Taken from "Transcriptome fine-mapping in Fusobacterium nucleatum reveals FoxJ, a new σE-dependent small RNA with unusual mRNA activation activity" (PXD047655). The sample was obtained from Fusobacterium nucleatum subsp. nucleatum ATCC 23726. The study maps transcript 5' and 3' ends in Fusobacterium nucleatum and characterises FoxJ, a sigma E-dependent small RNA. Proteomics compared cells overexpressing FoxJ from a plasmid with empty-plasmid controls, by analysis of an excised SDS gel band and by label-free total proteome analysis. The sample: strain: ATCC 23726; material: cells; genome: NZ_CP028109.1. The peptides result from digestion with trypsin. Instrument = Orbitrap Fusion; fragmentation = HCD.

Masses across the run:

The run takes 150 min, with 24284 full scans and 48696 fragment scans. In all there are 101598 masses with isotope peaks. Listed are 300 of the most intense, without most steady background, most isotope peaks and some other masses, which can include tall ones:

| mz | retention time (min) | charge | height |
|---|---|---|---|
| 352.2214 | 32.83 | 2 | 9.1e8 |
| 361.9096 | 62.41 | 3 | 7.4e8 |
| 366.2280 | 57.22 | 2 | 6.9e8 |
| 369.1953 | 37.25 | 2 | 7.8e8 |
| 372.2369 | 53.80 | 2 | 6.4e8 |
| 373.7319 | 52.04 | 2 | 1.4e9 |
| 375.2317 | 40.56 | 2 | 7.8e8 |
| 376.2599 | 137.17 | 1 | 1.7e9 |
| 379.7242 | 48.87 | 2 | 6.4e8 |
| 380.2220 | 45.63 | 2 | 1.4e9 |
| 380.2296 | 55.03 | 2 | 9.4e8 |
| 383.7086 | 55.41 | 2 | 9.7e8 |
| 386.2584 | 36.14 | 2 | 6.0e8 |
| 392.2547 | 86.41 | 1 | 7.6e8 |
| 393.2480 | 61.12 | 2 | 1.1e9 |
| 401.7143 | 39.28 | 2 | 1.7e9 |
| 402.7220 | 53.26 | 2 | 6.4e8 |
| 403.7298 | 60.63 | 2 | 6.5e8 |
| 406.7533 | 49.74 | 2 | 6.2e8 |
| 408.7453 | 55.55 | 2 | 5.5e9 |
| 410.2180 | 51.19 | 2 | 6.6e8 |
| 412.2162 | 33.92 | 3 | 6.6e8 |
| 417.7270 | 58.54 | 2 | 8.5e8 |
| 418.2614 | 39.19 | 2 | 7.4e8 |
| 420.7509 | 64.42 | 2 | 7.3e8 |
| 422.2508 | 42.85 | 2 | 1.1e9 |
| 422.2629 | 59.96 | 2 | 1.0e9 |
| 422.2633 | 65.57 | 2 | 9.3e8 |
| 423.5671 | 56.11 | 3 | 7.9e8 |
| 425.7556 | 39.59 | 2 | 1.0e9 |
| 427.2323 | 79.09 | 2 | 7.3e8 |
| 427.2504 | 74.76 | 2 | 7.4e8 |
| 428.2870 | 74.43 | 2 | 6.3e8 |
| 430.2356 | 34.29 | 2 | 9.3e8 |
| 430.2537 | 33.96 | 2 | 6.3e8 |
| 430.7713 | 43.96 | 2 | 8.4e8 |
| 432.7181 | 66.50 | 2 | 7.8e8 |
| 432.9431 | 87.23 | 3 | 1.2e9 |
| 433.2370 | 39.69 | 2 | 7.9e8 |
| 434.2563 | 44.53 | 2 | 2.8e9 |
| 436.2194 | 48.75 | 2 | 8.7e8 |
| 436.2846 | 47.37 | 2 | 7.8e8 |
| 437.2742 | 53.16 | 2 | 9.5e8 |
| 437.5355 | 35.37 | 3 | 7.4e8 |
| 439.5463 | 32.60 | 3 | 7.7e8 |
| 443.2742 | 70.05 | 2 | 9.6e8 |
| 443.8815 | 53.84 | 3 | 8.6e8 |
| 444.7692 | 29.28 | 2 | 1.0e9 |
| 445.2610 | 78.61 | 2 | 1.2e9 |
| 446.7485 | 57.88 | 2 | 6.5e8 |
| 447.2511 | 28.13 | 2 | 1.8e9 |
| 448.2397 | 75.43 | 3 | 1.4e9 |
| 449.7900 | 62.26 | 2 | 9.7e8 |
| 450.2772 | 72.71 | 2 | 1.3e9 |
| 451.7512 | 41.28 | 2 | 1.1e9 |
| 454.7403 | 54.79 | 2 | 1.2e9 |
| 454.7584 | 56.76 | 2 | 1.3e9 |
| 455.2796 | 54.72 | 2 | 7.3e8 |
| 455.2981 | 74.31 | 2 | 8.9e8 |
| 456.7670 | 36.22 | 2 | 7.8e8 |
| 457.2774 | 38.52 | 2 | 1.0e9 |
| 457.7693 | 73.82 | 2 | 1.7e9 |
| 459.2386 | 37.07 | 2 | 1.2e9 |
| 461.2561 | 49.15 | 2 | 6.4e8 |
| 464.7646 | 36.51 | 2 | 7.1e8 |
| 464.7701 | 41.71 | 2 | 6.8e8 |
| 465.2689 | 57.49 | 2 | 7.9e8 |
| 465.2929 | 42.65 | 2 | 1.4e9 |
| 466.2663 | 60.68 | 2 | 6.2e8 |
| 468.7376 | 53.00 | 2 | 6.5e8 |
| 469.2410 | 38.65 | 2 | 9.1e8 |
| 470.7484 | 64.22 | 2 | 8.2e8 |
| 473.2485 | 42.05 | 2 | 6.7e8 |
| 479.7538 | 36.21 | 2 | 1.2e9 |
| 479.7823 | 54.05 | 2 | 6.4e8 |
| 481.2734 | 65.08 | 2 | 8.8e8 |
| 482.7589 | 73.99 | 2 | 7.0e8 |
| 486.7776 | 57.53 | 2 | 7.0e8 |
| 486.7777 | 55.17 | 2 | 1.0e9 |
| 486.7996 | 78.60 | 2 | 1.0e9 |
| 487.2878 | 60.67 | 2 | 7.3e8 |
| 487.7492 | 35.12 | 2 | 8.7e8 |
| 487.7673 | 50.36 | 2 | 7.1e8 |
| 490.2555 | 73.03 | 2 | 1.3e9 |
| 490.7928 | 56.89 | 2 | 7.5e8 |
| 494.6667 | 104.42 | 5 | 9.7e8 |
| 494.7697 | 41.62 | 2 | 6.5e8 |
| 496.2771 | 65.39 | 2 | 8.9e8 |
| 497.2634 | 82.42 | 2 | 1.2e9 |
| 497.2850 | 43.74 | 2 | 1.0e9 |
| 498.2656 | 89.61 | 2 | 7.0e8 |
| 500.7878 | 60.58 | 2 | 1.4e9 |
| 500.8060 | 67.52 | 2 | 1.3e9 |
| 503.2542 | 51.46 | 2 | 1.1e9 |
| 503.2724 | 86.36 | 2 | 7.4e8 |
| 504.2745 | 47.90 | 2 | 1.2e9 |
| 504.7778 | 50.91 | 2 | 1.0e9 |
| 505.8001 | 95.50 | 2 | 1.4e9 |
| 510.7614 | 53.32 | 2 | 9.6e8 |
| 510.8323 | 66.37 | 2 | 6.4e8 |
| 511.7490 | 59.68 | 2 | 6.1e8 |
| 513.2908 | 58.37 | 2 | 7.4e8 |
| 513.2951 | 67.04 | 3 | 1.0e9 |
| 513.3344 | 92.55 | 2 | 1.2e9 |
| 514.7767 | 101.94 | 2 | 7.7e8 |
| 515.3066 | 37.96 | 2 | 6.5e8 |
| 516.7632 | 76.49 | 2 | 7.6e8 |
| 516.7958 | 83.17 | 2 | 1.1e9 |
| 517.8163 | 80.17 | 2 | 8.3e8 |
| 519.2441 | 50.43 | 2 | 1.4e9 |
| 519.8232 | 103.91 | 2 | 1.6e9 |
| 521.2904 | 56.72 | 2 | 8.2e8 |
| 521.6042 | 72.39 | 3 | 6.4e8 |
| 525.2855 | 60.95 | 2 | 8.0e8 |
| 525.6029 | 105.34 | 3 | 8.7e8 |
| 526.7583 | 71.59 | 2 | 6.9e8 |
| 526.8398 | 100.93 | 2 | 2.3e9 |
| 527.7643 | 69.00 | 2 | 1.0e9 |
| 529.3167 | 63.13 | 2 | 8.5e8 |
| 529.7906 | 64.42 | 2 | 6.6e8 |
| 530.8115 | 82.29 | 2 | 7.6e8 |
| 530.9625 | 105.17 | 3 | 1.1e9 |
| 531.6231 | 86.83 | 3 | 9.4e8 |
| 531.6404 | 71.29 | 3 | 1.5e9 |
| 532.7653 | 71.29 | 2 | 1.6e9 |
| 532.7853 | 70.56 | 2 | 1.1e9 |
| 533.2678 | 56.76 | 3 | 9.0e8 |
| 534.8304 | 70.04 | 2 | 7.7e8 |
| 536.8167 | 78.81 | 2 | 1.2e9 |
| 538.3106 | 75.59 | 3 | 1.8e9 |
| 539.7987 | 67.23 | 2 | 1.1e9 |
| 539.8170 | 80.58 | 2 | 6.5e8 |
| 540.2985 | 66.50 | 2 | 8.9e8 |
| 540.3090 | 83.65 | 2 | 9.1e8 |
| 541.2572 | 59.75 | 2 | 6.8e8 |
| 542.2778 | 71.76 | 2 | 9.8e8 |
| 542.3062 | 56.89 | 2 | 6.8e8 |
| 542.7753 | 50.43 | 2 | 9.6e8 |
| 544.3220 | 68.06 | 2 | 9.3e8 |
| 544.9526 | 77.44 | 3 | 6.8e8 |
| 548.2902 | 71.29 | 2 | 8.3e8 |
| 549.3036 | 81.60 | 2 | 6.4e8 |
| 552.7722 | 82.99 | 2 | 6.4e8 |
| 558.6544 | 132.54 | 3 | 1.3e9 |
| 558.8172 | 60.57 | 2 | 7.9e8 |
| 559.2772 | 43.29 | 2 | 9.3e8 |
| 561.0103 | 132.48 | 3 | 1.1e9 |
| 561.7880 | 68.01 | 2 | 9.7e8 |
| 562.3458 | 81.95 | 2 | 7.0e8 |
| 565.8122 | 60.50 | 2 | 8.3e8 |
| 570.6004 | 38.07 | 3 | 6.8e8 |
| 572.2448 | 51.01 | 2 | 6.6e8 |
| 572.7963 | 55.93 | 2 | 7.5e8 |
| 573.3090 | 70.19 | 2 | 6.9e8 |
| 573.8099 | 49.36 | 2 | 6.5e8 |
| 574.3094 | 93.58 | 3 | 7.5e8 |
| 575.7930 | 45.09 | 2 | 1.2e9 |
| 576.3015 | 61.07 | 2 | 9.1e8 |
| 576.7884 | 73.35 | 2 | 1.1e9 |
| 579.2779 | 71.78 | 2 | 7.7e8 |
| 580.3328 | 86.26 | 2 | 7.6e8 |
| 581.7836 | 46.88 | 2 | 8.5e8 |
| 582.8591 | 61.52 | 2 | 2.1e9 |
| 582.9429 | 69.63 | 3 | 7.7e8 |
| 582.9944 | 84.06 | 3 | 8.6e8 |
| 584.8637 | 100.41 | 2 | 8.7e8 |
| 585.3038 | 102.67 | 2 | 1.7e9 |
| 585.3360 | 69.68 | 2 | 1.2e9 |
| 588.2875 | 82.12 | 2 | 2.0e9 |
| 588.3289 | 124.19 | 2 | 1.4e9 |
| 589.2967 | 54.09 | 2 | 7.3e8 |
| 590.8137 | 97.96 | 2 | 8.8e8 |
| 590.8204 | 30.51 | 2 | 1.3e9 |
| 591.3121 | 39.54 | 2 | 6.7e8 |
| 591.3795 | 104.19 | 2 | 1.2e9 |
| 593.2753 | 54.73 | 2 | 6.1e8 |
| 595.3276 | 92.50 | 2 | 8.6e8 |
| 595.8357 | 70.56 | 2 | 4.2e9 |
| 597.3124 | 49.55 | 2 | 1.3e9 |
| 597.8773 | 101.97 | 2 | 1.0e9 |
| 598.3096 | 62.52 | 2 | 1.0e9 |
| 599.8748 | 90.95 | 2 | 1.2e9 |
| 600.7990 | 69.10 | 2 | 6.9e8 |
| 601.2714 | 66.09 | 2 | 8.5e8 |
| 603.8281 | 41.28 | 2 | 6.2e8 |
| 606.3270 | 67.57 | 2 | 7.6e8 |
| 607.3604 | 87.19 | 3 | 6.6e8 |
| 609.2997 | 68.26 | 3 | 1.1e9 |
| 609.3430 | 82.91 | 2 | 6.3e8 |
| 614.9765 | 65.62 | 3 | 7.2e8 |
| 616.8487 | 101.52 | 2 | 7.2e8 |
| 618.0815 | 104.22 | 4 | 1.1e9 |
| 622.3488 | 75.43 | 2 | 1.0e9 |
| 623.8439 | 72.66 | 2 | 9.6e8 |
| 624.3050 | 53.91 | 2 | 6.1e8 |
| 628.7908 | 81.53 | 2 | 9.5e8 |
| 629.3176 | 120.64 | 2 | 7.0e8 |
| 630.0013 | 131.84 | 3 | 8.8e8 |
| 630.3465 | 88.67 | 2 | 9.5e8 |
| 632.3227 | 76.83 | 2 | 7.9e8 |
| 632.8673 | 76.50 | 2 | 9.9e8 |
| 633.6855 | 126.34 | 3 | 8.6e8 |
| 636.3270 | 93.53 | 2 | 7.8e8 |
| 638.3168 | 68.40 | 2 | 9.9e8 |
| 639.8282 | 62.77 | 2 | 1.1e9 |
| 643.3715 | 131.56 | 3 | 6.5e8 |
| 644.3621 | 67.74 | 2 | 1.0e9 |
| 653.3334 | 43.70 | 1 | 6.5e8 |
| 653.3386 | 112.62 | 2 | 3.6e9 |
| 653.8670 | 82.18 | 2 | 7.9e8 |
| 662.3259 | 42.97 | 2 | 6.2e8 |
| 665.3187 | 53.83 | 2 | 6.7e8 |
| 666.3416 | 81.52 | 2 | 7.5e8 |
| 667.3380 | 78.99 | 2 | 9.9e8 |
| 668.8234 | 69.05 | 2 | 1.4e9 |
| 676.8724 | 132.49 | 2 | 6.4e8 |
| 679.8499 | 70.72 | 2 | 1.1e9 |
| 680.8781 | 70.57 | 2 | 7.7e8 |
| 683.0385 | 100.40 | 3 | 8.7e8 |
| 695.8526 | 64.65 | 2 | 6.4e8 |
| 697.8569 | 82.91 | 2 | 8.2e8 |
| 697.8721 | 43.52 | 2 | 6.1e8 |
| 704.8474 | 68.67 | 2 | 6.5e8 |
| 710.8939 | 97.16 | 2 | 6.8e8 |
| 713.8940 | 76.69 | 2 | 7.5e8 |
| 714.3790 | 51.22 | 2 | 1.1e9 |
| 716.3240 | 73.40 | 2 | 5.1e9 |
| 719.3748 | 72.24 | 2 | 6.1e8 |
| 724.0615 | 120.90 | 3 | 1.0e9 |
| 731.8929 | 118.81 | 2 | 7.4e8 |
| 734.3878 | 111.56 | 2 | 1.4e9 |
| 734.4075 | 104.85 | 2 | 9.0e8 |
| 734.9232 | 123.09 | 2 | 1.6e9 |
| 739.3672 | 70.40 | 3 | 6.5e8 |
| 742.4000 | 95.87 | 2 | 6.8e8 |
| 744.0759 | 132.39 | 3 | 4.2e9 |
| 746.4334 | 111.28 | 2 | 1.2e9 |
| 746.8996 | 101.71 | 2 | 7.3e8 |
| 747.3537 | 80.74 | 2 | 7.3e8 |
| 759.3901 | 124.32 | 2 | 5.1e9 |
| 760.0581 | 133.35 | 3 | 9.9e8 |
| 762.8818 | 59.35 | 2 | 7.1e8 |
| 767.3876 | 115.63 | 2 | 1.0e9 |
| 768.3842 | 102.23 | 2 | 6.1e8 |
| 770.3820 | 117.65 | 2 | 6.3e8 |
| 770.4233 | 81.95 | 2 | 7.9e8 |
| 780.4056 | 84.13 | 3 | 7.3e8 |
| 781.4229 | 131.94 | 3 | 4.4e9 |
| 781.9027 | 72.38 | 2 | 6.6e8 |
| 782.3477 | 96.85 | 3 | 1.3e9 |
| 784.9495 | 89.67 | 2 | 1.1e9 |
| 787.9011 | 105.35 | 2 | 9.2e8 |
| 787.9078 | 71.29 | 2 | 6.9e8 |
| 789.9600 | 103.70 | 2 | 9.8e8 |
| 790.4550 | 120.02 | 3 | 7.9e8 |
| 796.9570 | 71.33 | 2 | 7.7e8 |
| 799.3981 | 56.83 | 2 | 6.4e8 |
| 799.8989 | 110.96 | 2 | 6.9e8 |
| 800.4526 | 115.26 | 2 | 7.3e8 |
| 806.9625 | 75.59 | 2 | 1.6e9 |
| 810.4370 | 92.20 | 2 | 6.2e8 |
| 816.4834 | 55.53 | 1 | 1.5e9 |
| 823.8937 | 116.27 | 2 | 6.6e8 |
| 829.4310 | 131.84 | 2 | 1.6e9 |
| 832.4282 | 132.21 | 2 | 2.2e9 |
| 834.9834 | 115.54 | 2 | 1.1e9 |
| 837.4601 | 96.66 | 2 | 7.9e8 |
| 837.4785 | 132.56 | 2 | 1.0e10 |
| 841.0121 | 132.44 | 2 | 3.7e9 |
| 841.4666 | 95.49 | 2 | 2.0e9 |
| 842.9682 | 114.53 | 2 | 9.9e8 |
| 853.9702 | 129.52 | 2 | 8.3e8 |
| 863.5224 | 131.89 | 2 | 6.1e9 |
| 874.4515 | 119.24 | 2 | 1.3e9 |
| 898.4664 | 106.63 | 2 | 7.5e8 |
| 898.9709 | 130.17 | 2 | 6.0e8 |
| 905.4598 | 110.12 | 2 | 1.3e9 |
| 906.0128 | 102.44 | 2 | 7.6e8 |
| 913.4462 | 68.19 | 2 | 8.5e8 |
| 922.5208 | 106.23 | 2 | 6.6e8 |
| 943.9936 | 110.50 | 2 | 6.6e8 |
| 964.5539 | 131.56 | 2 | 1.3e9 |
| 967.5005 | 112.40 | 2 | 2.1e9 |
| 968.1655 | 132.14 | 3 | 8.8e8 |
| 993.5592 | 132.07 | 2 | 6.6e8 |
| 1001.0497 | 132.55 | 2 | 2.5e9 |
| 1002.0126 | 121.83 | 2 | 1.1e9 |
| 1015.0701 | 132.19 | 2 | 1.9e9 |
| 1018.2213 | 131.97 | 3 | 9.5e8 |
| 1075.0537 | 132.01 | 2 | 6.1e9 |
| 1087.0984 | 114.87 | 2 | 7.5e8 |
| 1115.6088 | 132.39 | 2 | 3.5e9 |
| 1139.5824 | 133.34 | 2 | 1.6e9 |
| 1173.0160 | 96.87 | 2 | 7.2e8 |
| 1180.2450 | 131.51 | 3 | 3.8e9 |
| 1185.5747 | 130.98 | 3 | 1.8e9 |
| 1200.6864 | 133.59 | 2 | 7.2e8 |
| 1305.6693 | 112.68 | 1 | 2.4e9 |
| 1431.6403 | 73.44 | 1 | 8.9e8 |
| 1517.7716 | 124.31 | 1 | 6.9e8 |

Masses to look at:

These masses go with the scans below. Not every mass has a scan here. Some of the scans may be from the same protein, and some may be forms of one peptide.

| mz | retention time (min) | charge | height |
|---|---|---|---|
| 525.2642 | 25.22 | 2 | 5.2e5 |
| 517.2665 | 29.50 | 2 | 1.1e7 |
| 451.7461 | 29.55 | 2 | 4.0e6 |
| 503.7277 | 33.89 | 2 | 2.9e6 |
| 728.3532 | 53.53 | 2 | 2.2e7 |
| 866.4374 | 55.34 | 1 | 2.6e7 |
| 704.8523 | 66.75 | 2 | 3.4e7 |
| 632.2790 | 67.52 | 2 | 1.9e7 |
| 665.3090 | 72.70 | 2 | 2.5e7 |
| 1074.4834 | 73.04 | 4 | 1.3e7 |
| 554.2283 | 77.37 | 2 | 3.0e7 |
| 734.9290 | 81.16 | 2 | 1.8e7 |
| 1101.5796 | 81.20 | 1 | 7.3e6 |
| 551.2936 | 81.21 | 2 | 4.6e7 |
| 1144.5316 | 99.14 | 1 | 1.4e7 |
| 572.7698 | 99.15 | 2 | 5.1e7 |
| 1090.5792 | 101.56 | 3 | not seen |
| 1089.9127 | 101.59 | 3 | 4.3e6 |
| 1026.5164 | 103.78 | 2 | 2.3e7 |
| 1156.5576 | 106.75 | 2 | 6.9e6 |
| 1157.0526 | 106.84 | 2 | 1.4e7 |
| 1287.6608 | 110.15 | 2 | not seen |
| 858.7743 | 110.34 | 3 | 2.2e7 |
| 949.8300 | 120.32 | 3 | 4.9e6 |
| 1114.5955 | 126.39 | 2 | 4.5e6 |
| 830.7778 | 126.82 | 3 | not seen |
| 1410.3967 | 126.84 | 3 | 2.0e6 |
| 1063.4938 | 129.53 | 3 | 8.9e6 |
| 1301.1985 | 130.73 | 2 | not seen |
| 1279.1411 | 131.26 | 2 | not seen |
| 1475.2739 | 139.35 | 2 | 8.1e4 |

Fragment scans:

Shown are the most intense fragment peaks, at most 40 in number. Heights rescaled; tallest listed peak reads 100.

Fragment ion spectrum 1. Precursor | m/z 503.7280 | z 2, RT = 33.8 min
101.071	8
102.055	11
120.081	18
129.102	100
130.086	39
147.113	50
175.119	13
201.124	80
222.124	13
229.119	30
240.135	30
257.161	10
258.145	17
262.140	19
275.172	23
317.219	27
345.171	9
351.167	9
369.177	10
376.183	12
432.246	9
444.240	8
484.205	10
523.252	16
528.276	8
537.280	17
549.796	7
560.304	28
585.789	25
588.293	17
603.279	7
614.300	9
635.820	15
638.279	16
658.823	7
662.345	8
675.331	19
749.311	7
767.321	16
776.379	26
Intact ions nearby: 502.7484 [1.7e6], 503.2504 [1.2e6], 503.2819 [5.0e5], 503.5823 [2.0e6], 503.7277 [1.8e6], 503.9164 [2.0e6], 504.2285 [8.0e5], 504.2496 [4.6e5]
Putative peptide: [-17.0265]-QKEDFNDK [99%]
Assigned peaks: y1-18 129.102 | y1 147.113 | y1-17 130.086 | b2 240.135 | y2 262.140 | imm F 120.081 | y4 523.252 | y6 767.321 | y5 638.279 | b2-18 222.124 | y3 376.183 | imm E 102.055 | b4 484.205 | b3 369.177 | b3-18 351.167 | imm Q 101.071 | y6-18 749.311

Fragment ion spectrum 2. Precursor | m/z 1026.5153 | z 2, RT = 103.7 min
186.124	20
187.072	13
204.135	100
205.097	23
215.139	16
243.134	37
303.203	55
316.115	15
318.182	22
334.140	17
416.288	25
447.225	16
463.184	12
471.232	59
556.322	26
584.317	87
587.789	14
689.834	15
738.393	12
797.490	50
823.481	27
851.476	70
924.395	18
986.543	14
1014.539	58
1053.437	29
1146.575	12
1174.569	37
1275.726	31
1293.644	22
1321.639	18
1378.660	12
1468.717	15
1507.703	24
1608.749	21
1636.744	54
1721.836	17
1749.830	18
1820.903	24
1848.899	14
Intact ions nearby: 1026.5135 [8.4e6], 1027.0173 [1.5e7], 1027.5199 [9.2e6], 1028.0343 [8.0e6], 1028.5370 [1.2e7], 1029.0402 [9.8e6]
Putative peptide: EANRIPGIYC[+57.0215]FGEELVGK [95%]
Assigned peaks: y2 204.135 | b5 584.317 | b8 851.476 | b4 471.232 | b9 1014.539 | y3 303.203 | b14 1636.744 | b10 1174.569 | internal EL 243.134 | a8 823.481 | a5 556.322 | y4 416.288 | b13 1507.703 | a16 1820.903 | internal FG 205.097 | a11 1293.644 | a14 1608.749 | y2-18 186.124 | b15 1749.830 | b11 1321.639 | internal FGE 334.140 | a15 1721.836 | internal EL-28 215.139 | internal GEE 316.115 | b12(2+) 689.834 | y13 1468.717 | a9 986.543 | b10(2+) 587.789 | b16 1848.899 | internal GE 187.072 | internal FGEE 463.184 | a10 1146.575 | b12 1378.660 | b7 738.393

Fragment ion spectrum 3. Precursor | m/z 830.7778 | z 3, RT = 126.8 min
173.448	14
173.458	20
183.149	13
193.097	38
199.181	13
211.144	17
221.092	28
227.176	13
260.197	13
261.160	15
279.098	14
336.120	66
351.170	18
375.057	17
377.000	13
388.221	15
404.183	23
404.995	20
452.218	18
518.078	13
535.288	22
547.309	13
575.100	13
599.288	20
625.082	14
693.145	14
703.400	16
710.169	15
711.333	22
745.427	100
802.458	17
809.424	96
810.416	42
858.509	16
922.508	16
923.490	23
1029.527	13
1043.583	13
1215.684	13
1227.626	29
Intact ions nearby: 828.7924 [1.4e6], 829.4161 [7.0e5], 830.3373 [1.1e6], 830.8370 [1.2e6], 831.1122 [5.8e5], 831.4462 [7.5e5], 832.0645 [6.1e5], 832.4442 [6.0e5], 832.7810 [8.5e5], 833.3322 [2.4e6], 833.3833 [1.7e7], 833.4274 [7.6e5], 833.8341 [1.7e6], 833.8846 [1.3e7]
Putative peptide: QDPDIAAVLIINPTYYGVATDIK [90%]
Assigned peaks: y11 1227.626 | b9 923.490 | b7 711.333 | y7 703.400 | y2 260.197 | y5 547.309 | y9 1029.527

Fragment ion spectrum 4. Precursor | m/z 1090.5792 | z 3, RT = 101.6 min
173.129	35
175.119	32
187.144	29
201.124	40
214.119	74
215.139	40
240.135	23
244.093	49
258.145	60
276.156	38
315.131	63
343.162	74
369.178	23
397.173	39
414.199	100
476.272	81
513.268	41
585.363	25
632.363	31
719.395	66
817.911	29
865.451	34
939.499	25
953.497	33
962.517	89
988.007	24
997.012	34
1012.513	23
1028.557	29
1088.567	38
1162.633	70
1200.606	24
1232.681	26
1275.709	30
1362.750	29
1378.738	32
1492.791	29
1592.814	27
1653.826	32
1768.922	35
Putative peptide: VNEAVIDGYRPILVGGDHSISLGSVSGVSLEK selected as M+2 [90%]
Assigned peaks: b4 414.199 | y10 962.517 | y4 476.272 | b2 214.119 | b3 343.162 | y12 1162.633 | y7 719.395 | internal NEA 315.131 | y2-18 258.145 | internal NE 244.093 | b5 513.268 | internal SI 201.124 | b4-17 397.173 | b21-17(2+) 1088.567 | y2 276.156 | b17 1768.922 | internal SI-28 173.129 | b19(2+) 997.012 | b18(2+) 953.497 | y6 632.363 | y13 1275.709 | y14 1362.750 | b19-18(2+) 988.007

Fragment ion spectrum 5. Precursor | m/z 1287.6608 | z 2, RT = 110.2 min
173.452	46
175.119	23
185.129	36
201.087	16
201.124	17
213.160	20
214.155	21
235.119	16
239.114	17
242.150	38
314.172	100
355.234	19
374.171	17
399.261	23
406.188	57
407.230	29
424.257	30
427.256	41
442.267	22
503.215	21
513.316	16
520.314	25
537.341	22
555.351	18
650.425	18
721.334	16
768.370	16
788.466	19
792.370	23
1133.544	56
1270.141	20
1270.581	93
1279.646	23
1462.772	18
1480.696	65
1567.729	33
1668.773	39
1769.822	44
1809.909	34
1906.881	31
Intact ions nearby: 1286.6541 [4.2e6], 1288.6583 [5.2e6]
Putative peptide: QILSLLHTTSPSYPLMASLDC[+57.0215]AR [99%]
Assigned peaks: y13 1480.696 | y3 406.188 | y10 1133.544 | y16 1769.822 | y15 1668.773 | b2 242.150 | y14 1567.729 | y17 1906.881 | b4-18 424.257 | y1 175.119 | y7 792.370 | b5-18 537.341 | b4 442.267 | a2 214.155 | b3 355.234 | b7-17 788.466 | b6-18 650.425 | b5 555.351 | internal HT 239.114 | internal LS 201.124 | y6 721.334

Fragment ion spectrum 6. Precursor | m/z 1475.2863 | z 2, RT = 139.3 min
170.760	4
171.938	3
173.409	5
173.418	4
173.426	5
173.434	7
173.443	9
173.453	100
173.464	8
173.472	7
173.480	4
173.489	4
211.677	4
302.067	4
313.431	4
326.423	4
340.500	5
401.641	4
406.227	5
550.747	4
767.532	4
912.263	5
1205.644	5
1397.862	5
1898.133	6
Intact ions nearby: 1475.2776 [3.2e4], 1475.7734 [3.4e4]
Putative peptide: no confident match

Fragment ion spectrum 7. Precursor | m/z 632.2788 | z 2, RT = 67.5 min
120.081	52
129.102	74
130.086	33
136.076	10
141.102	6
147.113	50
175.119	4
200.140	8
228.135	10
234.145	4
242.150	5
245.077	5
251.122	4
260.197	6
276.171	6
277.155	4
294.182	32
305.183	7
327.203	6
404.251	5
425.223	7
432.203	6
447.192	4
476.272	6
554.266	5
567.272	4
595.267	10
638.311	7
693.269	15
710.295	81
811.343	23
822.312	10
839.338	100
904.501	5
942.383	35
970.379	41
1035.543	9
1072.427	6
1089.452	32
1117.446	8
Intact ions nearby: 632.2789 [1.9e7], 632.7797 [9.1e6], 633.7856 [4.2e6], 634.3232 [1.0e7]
Putative peptide: RGMSYDEMFK [99%]
Assigned peaks: b7 839.338 | b6 710.295 | y1-18 129.102 | imm F 120.081 | y1 147.113 | b8 970.379 | a8 942.383 | y1-17 130.086 | y2 294.182 | a9 1089.452 | a7 811.343 | b6-17 693.269 | b7-17 822.312 | b5 595.267 | imm Y 136.076 | b9 1117.446 | y3 425.223 | b4 432.203 | y2-18 276.171 | y4 554.266 | internal DE 245.077 | a5 567.272 | y2-17 277.155

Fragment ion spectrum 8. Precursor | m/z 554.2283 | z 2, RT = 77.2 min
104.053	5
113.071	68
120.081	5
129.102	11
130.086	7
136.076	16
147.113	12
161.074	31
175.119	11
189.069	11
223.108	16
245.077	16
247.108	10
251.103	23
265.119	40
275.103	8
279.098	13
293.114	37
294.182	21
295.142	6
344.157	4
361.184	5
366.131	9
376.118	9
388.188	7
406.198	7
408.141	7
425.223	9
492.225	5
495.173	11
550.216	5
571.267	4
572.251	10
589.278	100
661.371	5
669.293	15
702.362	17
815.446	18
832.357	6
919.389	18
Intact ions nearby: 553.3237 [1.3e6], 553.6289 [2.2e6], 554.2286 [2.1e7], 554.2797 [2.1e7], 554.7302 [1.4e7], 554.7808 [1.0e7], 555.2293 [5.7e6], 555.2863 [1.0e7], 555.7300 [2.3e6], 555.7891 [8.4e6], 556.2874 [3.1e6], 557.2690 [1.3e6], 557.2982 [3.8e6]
Compared with scan 7, this peptide measures about 156.10 Da lighter. Recurring here: scan 7's y1, y2 and y3.
Putative peptide: GMSYDEMFK [99%]
Assigned peaks: a2 161.074 | y2 294.182 | y7 919.389 | imm Y 136.076 | y5 669.293 | y1 147.113 | b2 189.069 | y1-18 129.102 | internal SYDE 495.173 | internal DEM 376.118 | internal SYD 366.131 | y3 425.223 | internal YDE 408.141 | y1-17 130.086 | y6 832.357 | imm M 104.053 | imm F 120.081
Apparently also in the isolation window: EYLIPMGER, charge 2, m/z 554.28; its peaks: y1 175.119 | b2 293.114 | y3 361.184 | b3 406.198 | y4 492.225 | y5 589.278 | y6 702.362 | y7 815.446

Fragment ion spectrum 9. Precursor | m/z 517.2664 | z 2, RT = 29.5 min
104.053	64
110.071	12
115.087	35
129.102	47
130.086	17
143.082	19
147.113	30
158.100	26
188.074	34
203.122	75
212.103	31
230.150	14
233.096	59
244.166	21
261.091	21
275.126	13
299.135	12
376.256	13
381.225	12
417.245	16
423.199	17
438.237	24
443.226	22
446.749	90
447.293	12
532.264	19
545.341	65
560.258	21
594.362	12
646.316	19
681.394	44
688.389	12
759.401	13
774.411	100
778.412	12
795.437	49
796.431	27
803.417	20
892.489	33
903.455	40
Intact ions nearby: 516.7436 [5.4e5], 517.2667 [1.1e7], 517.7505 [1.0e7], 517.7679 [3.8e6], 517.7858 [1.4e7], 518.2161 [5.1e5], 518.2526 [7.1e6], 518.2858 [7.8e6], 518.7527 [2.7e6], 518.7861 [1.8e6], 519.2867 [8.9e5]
Putative peptide: MVDGLHHPK [99%]
Assigned peaks: a2 203.122 | imm M 104.053 | y1-18 129.102 | y1 147.113 | y2 244.166 | y7 803.417 | y1-17 130.086 | internal DGLH 423.199 | y3 381.225 | imm H 110.071 | y6 688.389
Apparently also in the isolation window: AAPNSFATKK, charge 2, m/z 517.78; its peaks: b2 143.082 | y3 376.256 | y4 447.293 | y5 594.362 | y6 681.394 | y7 795.437 | y8 892.489

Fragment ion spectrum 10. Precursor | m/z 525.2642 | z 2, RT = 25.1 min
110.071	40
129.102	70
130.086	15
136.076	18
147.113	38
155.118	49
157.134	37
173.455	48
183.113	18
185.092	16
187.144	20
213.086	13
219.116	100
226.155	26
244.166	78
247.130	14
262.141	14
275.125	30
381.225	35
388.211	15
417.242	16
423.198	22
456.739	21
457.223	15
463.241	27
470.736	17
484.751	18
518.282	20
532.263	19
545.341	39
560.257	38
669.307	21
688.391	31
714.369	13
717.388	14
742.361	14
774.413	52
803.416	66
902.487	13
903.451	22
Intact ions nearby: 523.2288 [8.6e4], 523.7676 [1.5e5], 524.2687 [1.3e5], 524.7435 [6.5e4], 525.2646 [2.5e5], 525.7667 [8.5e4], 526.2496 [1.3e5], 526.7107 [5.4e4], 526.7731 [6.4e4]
Compared with scan 9, the neutral mass is about 16.00 Da heavier. The peaks in common include that scan's y1, y2, y3, y6 and y7.
Putative peptide: M[+15.9949]VDGLHHPK [99%]
Assigned peaks: a2 219.116 | y2 244.166 | y1-18 129.102 | y7 803.416 | imm H 110.071 | y1 147.113 | y3 381.225 | y6 688.391 | y2-18 226.155 | internal DGLH 423.198 | b6 669.307 | y4 518.282 | b2-64 183.113 | y1-17 130.086 | internal LHH 388.211 | b7-64 742.361 | y8 902.487

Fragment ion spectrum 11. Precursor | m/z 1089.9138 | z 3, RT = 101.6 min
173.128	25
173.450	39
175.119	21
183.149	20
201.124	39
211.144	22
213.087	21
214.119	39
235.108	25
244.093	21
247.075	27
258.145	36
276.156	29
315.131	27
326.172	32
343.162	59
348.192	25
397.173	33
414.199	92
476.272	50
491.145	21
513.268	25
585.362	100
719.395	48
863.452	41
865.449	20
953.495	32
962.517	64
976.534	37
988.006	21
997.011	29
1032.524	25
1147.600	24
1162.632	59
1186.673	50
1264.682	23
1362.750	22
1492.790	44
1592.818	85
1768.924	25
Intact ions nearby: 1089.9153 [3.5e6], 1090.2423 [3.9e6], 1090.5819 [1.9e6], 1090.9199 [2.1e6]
Putative peptide: VNEAVIDGYRPILVGGDHSISLGSVSGVSLEK [90%]
Assigned peaks: b4 414.199 | y10 962.517 | y12 1162.632 | b3 343.162 | y4 476.272 | y7 719.395 | internal SI 201.124 | b2 214.119 | y2-18 258.145 | b4-17 397.173 | b18(2+) 953.495 | b19(2+) 997.011 | y2 276.156 | internal NEA 315.131 | b17 1768.924 | internal SI-28 173.128 | b5 513.268 | internal PI 211.144 | y14 1362.750 | b19-18(2+) 988.006 | internal NE 244.093 | internal PI-28 183.149

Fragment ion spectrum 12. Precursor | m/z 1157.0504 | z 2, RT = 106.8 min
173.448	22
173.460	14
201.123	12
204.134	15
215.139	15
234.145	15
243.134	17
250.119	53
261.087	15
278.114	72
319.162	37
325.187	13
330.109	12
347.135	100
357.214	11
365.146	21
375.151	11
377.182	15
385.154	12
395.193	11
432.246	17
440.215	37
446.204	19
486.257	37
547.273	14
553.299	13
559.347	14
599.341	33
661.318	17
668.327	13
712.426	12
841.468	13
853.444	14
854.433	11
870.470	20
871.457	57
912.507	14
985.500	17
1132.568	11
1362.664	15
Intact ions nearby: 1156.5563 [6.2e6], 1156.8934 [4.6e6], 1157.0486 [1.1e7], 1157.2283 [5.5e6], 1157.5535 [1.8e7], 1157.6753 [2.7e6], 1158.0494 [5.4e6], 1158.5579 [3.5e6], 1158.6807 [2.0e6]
Putative peptide: NYSVTSADITEFNPLNDIN[+0.9840]GK [99%]
Assigned peaks: b3-18 347.135 | b2 278.114 | y8 871.457 | a2 250.119 | y3 319.162 | internal PLND 440.215 | b3 365.146 | b4-18 446.204 | y6 661.318 | y9 985.500 | y4 432.246 | y12 1362.664 | y2 204.134 | internal IT 215.139 | b2-17 261.087 | y5 547.273 | y8-18 853.444 | internal NPL 325.187 | internal PLNDIN[+0.9840] 668.327 | internal PLNDI 553.299 | internal VT 201.123 | internal TSAD 375.151 | y8-17 854.433 | y10 1132.568

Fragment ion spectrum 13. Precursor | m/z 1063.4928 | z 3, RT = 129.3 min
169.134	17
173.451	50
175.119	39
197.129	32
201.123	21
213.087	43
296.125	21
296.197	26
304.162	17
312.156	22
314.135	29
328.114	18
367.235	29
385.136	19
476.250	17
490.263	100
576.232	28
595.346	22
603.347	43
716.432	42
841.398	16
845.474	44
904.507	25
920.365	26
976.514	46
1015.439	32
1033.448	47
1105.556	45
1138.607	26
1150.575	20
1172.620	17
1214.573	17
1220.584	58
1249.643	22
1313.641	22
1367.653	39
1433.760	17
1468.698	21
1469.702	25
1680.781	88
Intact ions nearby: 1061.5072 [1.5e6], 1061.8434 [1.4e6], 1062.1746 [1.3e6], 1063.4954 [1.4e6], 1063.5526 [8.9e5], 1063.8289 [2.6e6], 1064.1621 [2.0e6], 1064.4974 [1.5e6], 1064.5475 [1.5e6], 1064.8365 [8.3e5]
Putative peptide: TGTEFGPDDLIQAYPDTFDEMELISVER [99%]
Assigned peaks: y4 490.263 | y14 1680.781 | y10 1220.584 | b10 1033.448 | y8 976.514 | y9 1105.556 | y7 845.474 | internal PD 213.087 | y5 603.347 | y6 716.432 | y1 175.119 | y11 1367.653 | b10-18 1015.439 | internal PDT 314.135 | internal PDTFD 576.232 | b9 920.365 | y12 iso1 1469.702 | y12 1468.698 | internal IS 201.123 | internal PDT-18 296.125 | internal GPDD 385.136 | internal PDD 328.114 | y2 304.162 | internal IQAY 476.250

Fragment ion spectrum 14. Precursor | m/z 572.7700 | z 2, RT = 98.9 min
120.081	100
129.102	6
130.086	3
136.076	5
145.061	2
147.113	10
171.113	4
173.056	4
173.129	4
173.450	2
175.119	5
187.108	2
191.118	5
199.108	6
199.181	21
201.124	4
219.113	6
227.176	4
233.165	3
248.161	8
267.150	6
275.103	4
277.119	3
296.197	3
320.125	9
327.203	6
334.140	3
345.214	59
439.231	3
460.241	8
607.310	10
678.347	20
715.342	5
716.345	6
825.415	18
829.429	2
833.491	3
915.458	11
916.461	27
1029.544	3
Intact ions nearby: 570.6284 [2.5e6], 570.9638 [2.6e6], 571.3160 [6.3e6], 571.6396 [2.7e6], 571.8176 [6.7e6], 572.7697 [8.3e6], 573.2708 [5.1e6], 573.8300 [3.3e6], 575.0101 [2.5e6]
Putative peptide: DGFFAFDPTK [99%]
Assigned peaks: imm F 120.081 | y3 345.214 | y6 678.347 | y7 825.415 | y5 607.310 | y1 147.113 | b3 320.125 | y2 248.161 | y4 460.241 | internal PT 199.108 | y3-18 327.203 | y1-18 129.102 | internal FA 219.113 | internal FA-28 191.118 | internal PT-28 171.113 | b2 173.056 | y1-17 130.086 | internal AFD 334.140 | a2 145.061

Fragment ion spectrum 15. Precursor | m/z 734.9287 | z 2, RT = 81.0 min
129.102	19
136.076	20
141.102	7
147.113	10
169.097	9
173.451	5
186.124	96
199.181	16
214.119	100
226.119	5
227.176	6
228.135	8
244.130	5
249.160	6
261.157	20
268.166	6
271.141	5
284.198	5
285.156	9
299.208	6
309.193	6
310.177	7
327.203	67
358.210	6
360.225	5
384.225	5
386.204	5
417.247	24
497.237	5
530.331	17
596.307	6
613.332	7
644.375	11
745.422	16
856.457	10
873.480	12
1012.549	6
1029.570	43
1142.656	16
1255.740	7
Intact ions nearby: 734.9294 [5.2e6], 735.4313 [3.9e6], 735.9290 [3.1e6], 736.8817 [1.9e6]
Putative peptide: NVLIGVQTNLGVNK [99%]
Assigned peaks: b2 214.119 | a2 186.124 | b3 327.203 | y10 1029.570 | y4 417.247 | y2 261.157 | y1-18 129.102 | y5 530.331 | y11 1142.656 | y7 745.422 | internal LI-28 199.181 | y8 873.480 | y6 644.375 | y8-17 856.457 | y1 147.113 | internal GVQ 285.156 | internal VQ 228.135 | y12 1255.740 | b3-17 310.177 | internal LI 227.176 | b3-18 309.193 | a3 299.208 | y10-17 1012.549 | y2-17 244.130 | internal LIG 284.198 | internal NLGV 384.225 | internal GVQT 386.204 | y3 360.225 | internal GVN 271.141

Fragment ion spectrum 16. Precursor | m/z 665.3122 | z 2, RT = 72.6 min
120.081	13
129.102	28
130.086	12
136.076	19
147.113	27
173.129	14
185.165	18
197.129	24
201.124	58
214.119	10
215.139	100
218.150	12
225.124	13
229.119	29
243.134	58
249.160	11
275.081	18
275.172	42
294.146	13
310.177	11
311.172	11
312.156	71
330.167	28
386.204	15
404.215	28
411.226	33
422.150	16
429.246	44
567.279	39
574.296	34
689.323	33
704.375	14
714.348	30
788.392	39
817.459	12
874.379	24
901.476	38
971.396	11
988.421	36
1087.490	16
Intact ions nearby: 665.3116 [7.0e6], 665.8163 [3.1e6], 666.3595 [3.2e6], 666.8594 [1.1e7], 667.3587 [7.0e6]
Putative peptide: ELVNC[+57.0215]FYEGAK [99%]
Assigned peaks: a2 215.139 | b2 243.134 | y2-17 201.124 | y3 275.172 | y5 567.279 | y8 988.421 | y6 714.348 | y1-18 129.102 | y4 404.215 | y1 147.113 | y7 874.379 | imm Y 136.076 | internal NC[+57.0215] 275.081 | y9 1087.490 | internal NC[+57.0215]F 422.150 | y4-18 386.204 | b2-18 225.124 | imm F 120.081 | y2 218.150 | y1-17 130.086 | y8-17 971.396 | internal VN 214.119
Apparently also in the isolation window: DLTVIVDGGGQQK, charge 2, m/z 665.36; its peaks: b2 229.119 | b3 330.167 | y6 574.296 | y7 689.323 | y8 788.392 | y9 901.476

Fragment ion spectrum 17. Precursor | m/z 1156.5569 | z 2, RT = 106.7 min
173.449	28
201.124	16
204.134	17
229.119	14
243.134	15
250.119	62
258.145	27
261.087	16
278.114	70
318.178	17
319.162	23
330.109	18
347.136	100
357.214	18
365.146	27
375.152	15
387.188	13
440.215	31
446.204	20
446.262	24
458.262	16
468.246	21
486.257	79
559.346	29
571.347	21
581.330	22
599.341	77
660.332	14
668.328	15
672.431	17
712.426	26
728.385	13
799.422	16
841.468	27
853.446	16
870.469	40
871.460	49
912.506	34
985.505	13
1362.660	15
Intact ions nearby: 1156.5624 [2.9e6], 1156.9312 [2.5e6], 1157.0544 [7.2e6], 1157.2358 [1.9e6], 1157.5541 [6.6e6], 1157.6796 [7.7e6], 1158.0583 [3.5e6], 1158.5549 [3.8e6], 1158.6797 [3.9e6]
Relative to scan 12, this peptide measures about 0.99 Da lighter. Shared peaks include that scan's b2, b3 and y2. Shifted by that mass: that scan's y3 to 318.178, y6 to 660.332, y8 to 870.469.
Putative peptide: NYSVTSADITEFNPLNDINGK [90%]
Assigned peaks: b3-18 347.136 | b2 278.114 | a2 250.119 | y8 870.469 | internal PLND 440.215 | b3 365.146 | b4-18 446.204 | y3 318.178 | y2 204.134 | y8-17 853.446 | b2-17 261.087 | internal TSAD 375.152 | y6 660.332 | internal SADI 387.188

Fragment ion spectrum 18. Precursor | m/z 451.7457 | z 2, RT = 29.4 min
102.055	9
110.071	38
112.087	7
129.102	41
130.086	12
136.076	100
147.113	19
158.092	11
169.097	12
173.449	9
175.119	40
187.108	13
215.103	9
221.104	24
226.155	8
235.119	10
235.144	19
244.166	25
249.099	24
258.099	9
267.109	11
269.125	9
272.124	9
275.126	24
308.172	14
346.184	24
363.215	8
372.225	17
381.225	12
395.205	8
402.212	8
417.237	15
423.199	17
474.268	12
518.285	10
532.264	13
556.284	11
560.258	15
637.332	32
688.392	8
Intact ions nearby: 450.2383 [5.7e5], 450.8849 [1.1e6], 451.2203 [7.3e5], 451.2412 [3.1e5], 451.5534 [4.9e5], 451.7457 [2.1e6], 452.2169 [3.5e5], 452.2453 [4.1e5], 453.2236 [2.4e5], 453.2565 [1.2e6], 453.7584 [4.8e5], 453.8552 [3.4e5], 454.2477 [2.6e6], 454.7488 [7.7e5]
Against scan 9, this peptide measures about 131.04 Da lighter. The peaks in common include that scan's y1, y2, y3 and y6.
Putative peptide: VDGLHHPK [99%]
Assigned peaks: y1-18 129.102 | imm H 110.071 | y2 244.166 | y1 147.113 | internal DGLH 423.199 | internal GLH 308.172 | a2 187.108 | y3 381.225 | y1-17 130.086 | y4 518.285 | b3 272.124 | b2 215.103 | y6 688.392 | y2-18 226.155 | y3-18 363.215 | y7(2+) 402.212

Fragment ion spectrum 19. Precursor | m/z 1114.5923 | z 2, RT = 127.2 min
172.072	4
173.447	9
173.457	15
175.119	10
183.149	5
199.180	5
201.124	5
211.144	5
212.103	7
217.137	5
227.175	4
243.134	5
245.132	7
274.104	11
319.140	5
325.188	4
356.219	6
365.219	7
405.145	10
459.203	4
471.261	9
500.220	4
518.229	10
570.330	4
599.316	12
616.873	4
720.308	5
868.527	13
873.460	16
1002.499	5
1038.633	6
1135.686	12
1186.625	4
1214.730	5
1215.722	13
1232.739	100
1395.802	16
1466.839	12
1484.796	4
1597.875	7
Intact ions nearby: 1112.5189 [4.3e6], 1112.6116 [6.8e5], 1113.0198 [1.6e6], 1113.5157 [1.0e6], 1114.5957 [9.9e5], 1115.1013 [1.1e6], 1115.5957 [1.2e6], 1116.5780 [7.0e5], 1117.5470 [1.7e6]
Putative peptide: ISGEMIMAYPPGIPIIIAGER [99%]
Assigned peaks: y12 1232.739 | y13 1395.802 | y8 868.527 | y12-17 1215.722 | y11 1135.686 | y14 1466.839 | internal SGE 274.104 | y1 175.119 | b5 518.229 | internal SGEM 405.145 | y15 1597.875 | internal PPGI 365.219 | internal MI 245.132 | y10 1038.633 | b2 201.124 | internal II-28 199.180 | internal MI-28 217.137 | y12-18 1214.730 | internal IP-28 183.149 | internal IP 211.144 | internal II 227.175 | y12(2+) 616.873 | b5-18 500.220

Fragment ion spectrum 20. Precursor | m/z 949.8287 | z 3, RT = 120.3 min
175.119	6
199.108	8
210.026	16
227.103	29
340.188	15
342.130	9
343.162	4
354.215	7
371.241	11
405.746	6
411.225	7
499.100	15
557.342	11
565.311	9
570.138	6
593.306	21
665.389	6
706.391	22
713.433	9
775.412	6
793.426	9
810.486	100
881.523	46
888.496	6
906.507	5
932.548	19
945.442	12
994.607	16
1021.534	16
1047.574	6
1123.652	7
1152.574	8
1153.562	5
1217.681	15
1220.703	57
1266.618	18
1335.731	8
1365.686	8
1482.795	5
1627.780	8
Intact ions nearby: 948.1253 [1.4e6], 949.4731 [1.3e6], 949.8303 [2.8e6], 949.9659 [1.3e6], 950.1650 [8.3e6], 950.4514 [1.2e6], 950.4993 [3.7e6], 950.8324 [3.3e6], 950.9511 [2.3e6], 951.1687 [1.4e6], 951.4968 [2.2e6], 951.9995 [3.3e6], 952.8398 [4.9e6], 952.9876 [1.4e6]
Putative peptide: IDNLHISIDMNVFDPEIAPGVSVPVR [99%]
Assigned peaks: y8 810.486 | y12 1220.703 | y9 881.523 | internal PE 227.103 | b6 706.391 | b5 593.306 | b11 1266.618 | y10 994.607 | b9 1021.534 | internal PEI 340.188 | y5 557.342 | y3 371.241 | a5 565.311 | y7 713.433 | b7 793.426 | internal DPE 342.130 | internal PE-28 199.108 | b10 1152.574 | b14 1627.780 | b12 1365.686 | y13 1335.731 | y3-17 354.215 | internal PEIA 411.225 | y11 1123.652 | y8(2+) 405.746 | b7-18 775.412 | b8-18 888.496 | y1 175.119 | y14 1482.795 | b8 906.507 | b3 343.162

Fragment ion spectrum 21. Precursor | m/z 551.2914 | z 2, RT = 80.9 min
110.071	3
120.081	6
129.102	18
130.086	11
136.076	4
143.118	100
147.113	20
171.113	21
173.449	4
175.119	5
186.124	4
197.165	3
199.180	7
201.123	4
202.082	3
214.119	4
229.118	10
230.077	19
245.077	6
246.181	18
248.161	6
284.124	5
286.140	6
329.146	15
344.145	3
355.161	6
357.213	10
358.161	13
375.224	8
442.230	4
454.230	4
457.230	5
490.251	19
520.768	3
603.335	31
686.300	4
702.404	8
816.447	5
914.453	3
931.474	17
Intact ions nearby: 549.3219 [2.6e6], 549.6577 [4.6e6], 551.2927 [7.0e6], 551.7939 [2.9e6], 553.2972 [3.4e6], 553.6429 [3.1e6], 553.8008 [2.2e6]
Putative peptide: GIDNVLDEVK [99%]
Assigned peaks: a2 143.118 | y5 603.335 | b2 171.113 | y1 147.113 | y4 490.251 | internal DN 230.077 | y1-18 129.102 | y2 246.181 | y8 931.474 | internal DNV 329.146 | internal LDE 358.161 | y1-17 130.086 | y3-18 357.213 | internal ID 229.118 | y6 702.404 | y3 375.224 | internal DE 245.077 | b3 286.140 | y7 816.447 | internal VLDE 457.230 | internal ID-28 201.123 | internal NV 214.119 | internal NV-28 186.124 | internal IDNV 442.230 | internal DEV 344.145 | internal DN-28 202.082 | y8-17 914.453

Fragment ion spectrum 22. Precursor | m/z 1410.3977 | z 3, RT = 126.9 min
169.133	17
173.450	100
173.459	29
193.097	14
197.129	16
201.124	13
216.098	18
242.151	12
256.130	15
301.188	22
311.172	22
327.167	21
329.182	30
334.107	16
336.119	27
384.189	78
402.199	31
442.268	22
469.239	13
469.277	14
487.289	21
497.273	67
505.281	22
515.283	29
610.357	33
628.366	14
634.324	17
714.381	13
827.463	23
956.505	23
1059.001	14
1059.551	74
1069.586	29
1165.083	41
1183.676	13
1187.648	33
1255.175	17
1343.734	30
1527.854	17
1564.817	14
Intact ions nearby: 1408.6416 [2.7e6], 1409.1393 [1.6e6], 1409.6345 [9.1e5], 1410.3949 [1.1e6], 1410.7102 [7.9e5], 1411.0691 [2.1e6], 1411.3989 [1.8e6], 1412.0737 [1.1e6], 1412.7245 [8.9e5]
Putative peptide: SVSAGIILSGSEPVYM[+15.9949]NPEIDENLGIALGVKPQTVENMLK [90%]
Assigned peaks: b5-18 384.189 | y9 1059.551 | b6-18 497.273 | b7-18 610.357 | y10 1187.648 | b5 402.199 | y12 1343.734 | internal QTV 329.182 | b6 515.283 | internal QTV-18 311.172 | y4 505.281 | a6 487.289 | b4-18 327.167 | internal SAG 216.098 | y14 1527.854 | internal PV-28 169.133 | y5 634.324 | internal PV 197.129 | b3-18 256.130 | y28(2+) 1564.817 | b7 628.366 | internal LS 201.124 | internal AGI 242.151

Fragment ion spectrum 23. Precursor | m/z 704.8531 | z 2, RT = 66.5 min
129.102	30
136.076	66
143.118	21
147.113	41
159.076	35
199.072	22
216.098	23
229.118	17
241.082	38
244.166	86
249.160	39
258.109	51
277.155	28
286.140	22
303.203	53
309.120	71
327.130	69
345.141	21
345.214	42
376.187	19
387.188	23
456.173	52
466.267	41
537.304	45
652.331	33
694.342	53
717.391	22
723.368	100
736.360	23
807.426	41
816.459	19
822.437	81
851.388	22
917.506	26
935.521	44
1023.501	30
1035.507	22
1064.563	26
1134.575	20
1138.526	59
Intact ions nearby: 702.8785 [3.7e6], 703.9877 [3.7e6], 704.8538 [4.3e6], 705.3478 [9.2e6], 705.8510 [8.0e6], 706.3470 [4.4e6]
Putative peptide: ESQELVADAYGVK [99%]
Assigned peaks: y7 723.368 | y8 822.437 | b3-18 327.130 | imm Y 136.076 | y3 303.203 | b4-18 456.173 | internal QE 258.109 | y5 537.304 | y9 935.521 | y4 466.267 | y1 147.113 | y6 652.331 | y1-18 129.102 | y10 1064.563 | y9-18 917.506 | internal SQ 216.098 | b2-18 199.072 | internal VAD 286.140 | b3 345.141

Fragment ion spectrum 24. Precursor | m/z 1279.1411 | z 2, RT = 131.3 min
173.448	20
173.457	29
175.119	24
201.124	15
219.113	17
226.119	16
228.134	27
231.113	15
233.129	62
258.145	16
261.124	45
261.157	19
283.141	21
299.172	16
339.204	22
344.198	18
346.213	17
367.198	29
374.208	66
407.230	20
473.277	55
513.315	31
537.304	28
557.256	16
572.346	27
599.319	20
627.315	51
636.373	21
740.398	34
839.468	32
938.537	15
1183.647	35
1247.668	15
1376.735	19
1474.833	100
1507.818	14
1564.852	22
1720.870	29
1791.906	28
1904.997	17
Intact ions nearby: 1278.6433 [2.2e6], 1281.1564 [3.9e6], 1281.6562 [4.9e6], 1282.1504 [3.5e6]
Putative peptide: [-17.0265]-QILSLLHTTSPSYPLMASLDC[+57.0215]AR [60%]
Assigned peaks: y1 175.119 | b4-18 407.230

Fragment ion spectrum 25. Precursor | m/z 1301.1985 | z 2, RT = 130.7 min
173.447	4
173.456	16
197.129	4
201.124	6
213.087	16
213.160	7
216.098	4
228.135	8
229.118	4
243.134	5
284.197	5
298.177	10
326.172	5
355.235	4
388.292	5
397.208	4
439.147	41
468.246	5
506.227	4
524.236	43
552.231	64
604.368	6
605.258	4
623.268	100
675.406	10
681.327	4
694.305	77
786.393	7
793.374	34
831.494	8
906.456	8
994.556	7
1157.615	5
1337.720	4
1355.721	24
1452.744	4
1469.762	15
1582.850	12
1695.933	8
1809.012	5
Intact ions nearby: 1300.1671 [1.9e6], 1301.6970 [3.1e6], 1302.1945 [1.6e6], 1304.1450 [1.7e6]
Putative peptide: [-17.0265]-QDPDIAAVLIINPTYYGVATDIKK [99%]
Assigned peaks: b6 623.268 | b7 694.305 | b5 552.231 | a5 524.236 | b4 439.147 | b8 793.374 | y12 1355.721 | internal DP 213.087 | y13 1469.762 | y14 1582.850 | y6 675.406 | y15 1695.933 | internal IN 228.135 | y8 831.494 | b9 906.456 | y9 994.556 | internal VL 213.160 | internal DI-28 201.124 | y5 604.368 | internal PDI 326.172 | y16 1809.012 | internal PDIAA 468.246 | y3 388.292 | internal AVL 284.197 | y10 1157.615 | internal IAAV 355.235 | internal PTYYGV 681.327 | y13-17 1452.744 | y12-18 1337.720 | internal PDIA 397.208 | internal DI 229.118 | b6-18 605.258

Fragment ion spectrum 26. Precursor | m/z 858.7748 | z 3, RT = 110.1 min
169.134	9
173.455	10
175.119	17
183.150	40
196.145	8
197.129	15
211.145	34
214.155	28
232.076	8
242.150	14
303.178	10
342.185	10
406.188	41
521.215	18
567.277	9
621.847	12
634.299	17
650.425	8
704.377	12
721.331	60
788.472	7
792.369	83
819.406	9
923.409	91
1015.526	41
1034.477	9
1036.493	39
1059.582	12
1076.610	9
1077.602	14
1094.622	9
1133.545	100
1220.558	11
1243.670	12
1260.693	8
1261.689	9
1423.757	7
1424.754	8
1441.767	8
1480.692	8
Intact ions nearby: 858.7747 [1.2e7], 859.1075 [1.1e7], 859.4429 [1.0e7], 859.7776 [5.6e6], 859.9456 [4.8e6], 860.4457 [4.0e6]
The same neutral mass as scan 5, in a different charge state and at about the same time. Recurring here: that scan's b2, y1, y3, y6, y7, y10 and y13.
Putative peptide: QILSLLHTTSPSYPLMASLDC[+57.0215]AR [99%]
Assigned peaks: y10 1133.545 | y8 923.409 | y7 792.369 | y6 721.331 | y3 406.188 | internal PL-28 183.150 | y9 1036.493 | internal PL 211.145 | a2 214.155 | y4 521.215 | y1 175.119 | y5 634.299 | b10-17 1077.602 | b2 242.150 | internal PLM 342.185 | b12-17 1261.689 | b10-18 1076.610 | b10 1094.622 | y10(2+) 567.277 | y13 1480.692 | b12-18 1260.693 | b13-17 1424.754 | internal C[+57.0215]A 232.076 | b6-18 650.425 | b13 1441.767 | b13-18 1423.757 | b7-17 788.472

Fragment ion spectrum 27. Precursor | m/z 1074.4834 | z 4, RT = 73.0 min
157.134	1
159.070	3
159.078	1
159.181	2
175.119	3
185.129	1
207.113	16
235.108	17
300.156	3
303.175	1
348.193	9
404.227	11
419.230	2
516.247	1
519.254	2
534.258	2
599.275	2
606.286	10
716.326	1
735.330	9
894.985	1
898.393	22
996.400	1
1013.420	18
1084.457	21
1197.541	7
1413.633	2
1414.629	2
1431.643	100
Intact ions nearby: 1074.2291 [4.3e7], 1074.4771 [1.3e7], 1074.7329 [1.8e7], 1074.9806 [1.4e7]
Putative peptide: unidentified

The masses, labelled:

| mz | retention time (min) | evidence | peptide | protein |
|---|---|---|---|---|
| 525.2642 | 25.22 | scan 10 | M[+15.9949]VDGLHHPK | cad |
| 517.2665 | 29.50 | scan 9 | MVDGLHHPK | cad |
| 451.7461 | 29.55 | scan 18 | VDGLHHPK | cad |
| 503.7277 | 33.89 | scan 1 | [-17.0265]-QKEDFNDK | cad |
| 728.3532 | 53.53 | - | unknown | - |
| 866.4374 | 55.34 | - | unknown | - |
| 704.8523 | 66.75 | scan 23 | ESQELVADAYGVK | cad |
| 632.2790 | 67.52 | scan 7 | RGMSYDEMFK | cad |
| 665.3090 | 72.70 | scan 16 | ELVNC[+57.0215]FYEGAK | cad |
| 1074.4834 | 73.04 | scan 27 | unknown | - |
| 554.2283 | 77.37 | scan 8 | GMSYDEMFK | cad |
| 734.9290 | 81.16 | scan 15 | NVLIGVQTNLGVNK | cad |
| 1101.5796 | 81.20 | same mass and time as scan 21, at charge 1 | GIDNVLDEVK | cad |
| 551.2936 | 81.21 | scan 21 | GIDNVLDEVK | cad |
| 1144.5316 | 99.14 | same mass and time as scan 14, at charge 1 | DGFFAFDPTK | cad |
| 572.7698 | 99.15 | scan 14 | DGFFAFDPTK | cad |
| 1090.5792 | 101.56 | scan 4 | VNEAVIDGYRPILVGGDHSISLGSVSGVSLEK selected as M+2 | cad |
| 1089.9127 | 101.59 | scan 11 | VNEAVIDGYRPILVGGDHSISLGSVSGVSLEK | cad |
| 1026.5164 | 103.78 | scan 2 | EANRIPGIYC[+57.0215]FGEELVGK | cad |
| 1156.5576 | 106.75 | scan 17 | NYSVTSADITEFNPLNDINGK | cad |
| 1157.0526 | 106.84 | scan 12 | NYSVTSADITEFNPLNDIN[+0.9840]GK | cad |
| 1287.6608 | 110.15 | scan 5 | QILSLLHTTSPSYPLMASLDC[+57.0215]AR | cad |
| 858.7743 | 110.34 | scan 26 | QILSLLHTTSPSYPLMASLDC[+57.0215]AR | cad |
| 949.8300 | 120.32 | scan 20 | IDNLHISIDMNVFDPEIAPGVSVPVR | cad |
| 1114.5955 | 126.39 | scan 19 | ISGEMIMAYPPGIPIIIAGER | cad |
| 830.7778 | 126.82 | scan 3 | QDPDIAAVLIINPTYYGVATDIK | cad |
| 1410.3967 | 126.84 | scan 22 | SVSAGIILSGSEPVYM[+15.9949]NPEIDENLGIALGVKPQTVENMLK | cad |
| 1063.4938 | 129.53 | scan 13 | TGTEFGPDDLIQAYPDTFDEMELISVER | cad |
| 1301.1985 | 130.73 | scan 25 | [-17.0265]-QDPDIAAVLIINPTYYGVATDIKK | cad |
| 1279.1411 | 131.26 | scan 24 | [-17.0265]-QILSLLHTTSPSYPLMASLDC[+57.0215]AR (uncertain) | cad, if the peptide is right |
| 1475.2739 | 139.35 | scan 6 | unknown | - |

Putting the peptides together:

- Scans 1, 2, 3, 4, 5, 7, 8, 9, 10, 11, 12, 13, 14, 15, 16, 17, 18, 19, 20, 21, 22, 23, 25 and 26: 20 peptides of arginase (cad, D5RE99). These scans cover residues 60-68, 73-85, 121-184, 255-277, 301-328, 434-454, 502-551, 570-601, 640-650, 689-698, 703-738 and 746-766 of its 783 residues. Scan 24 may belong here too.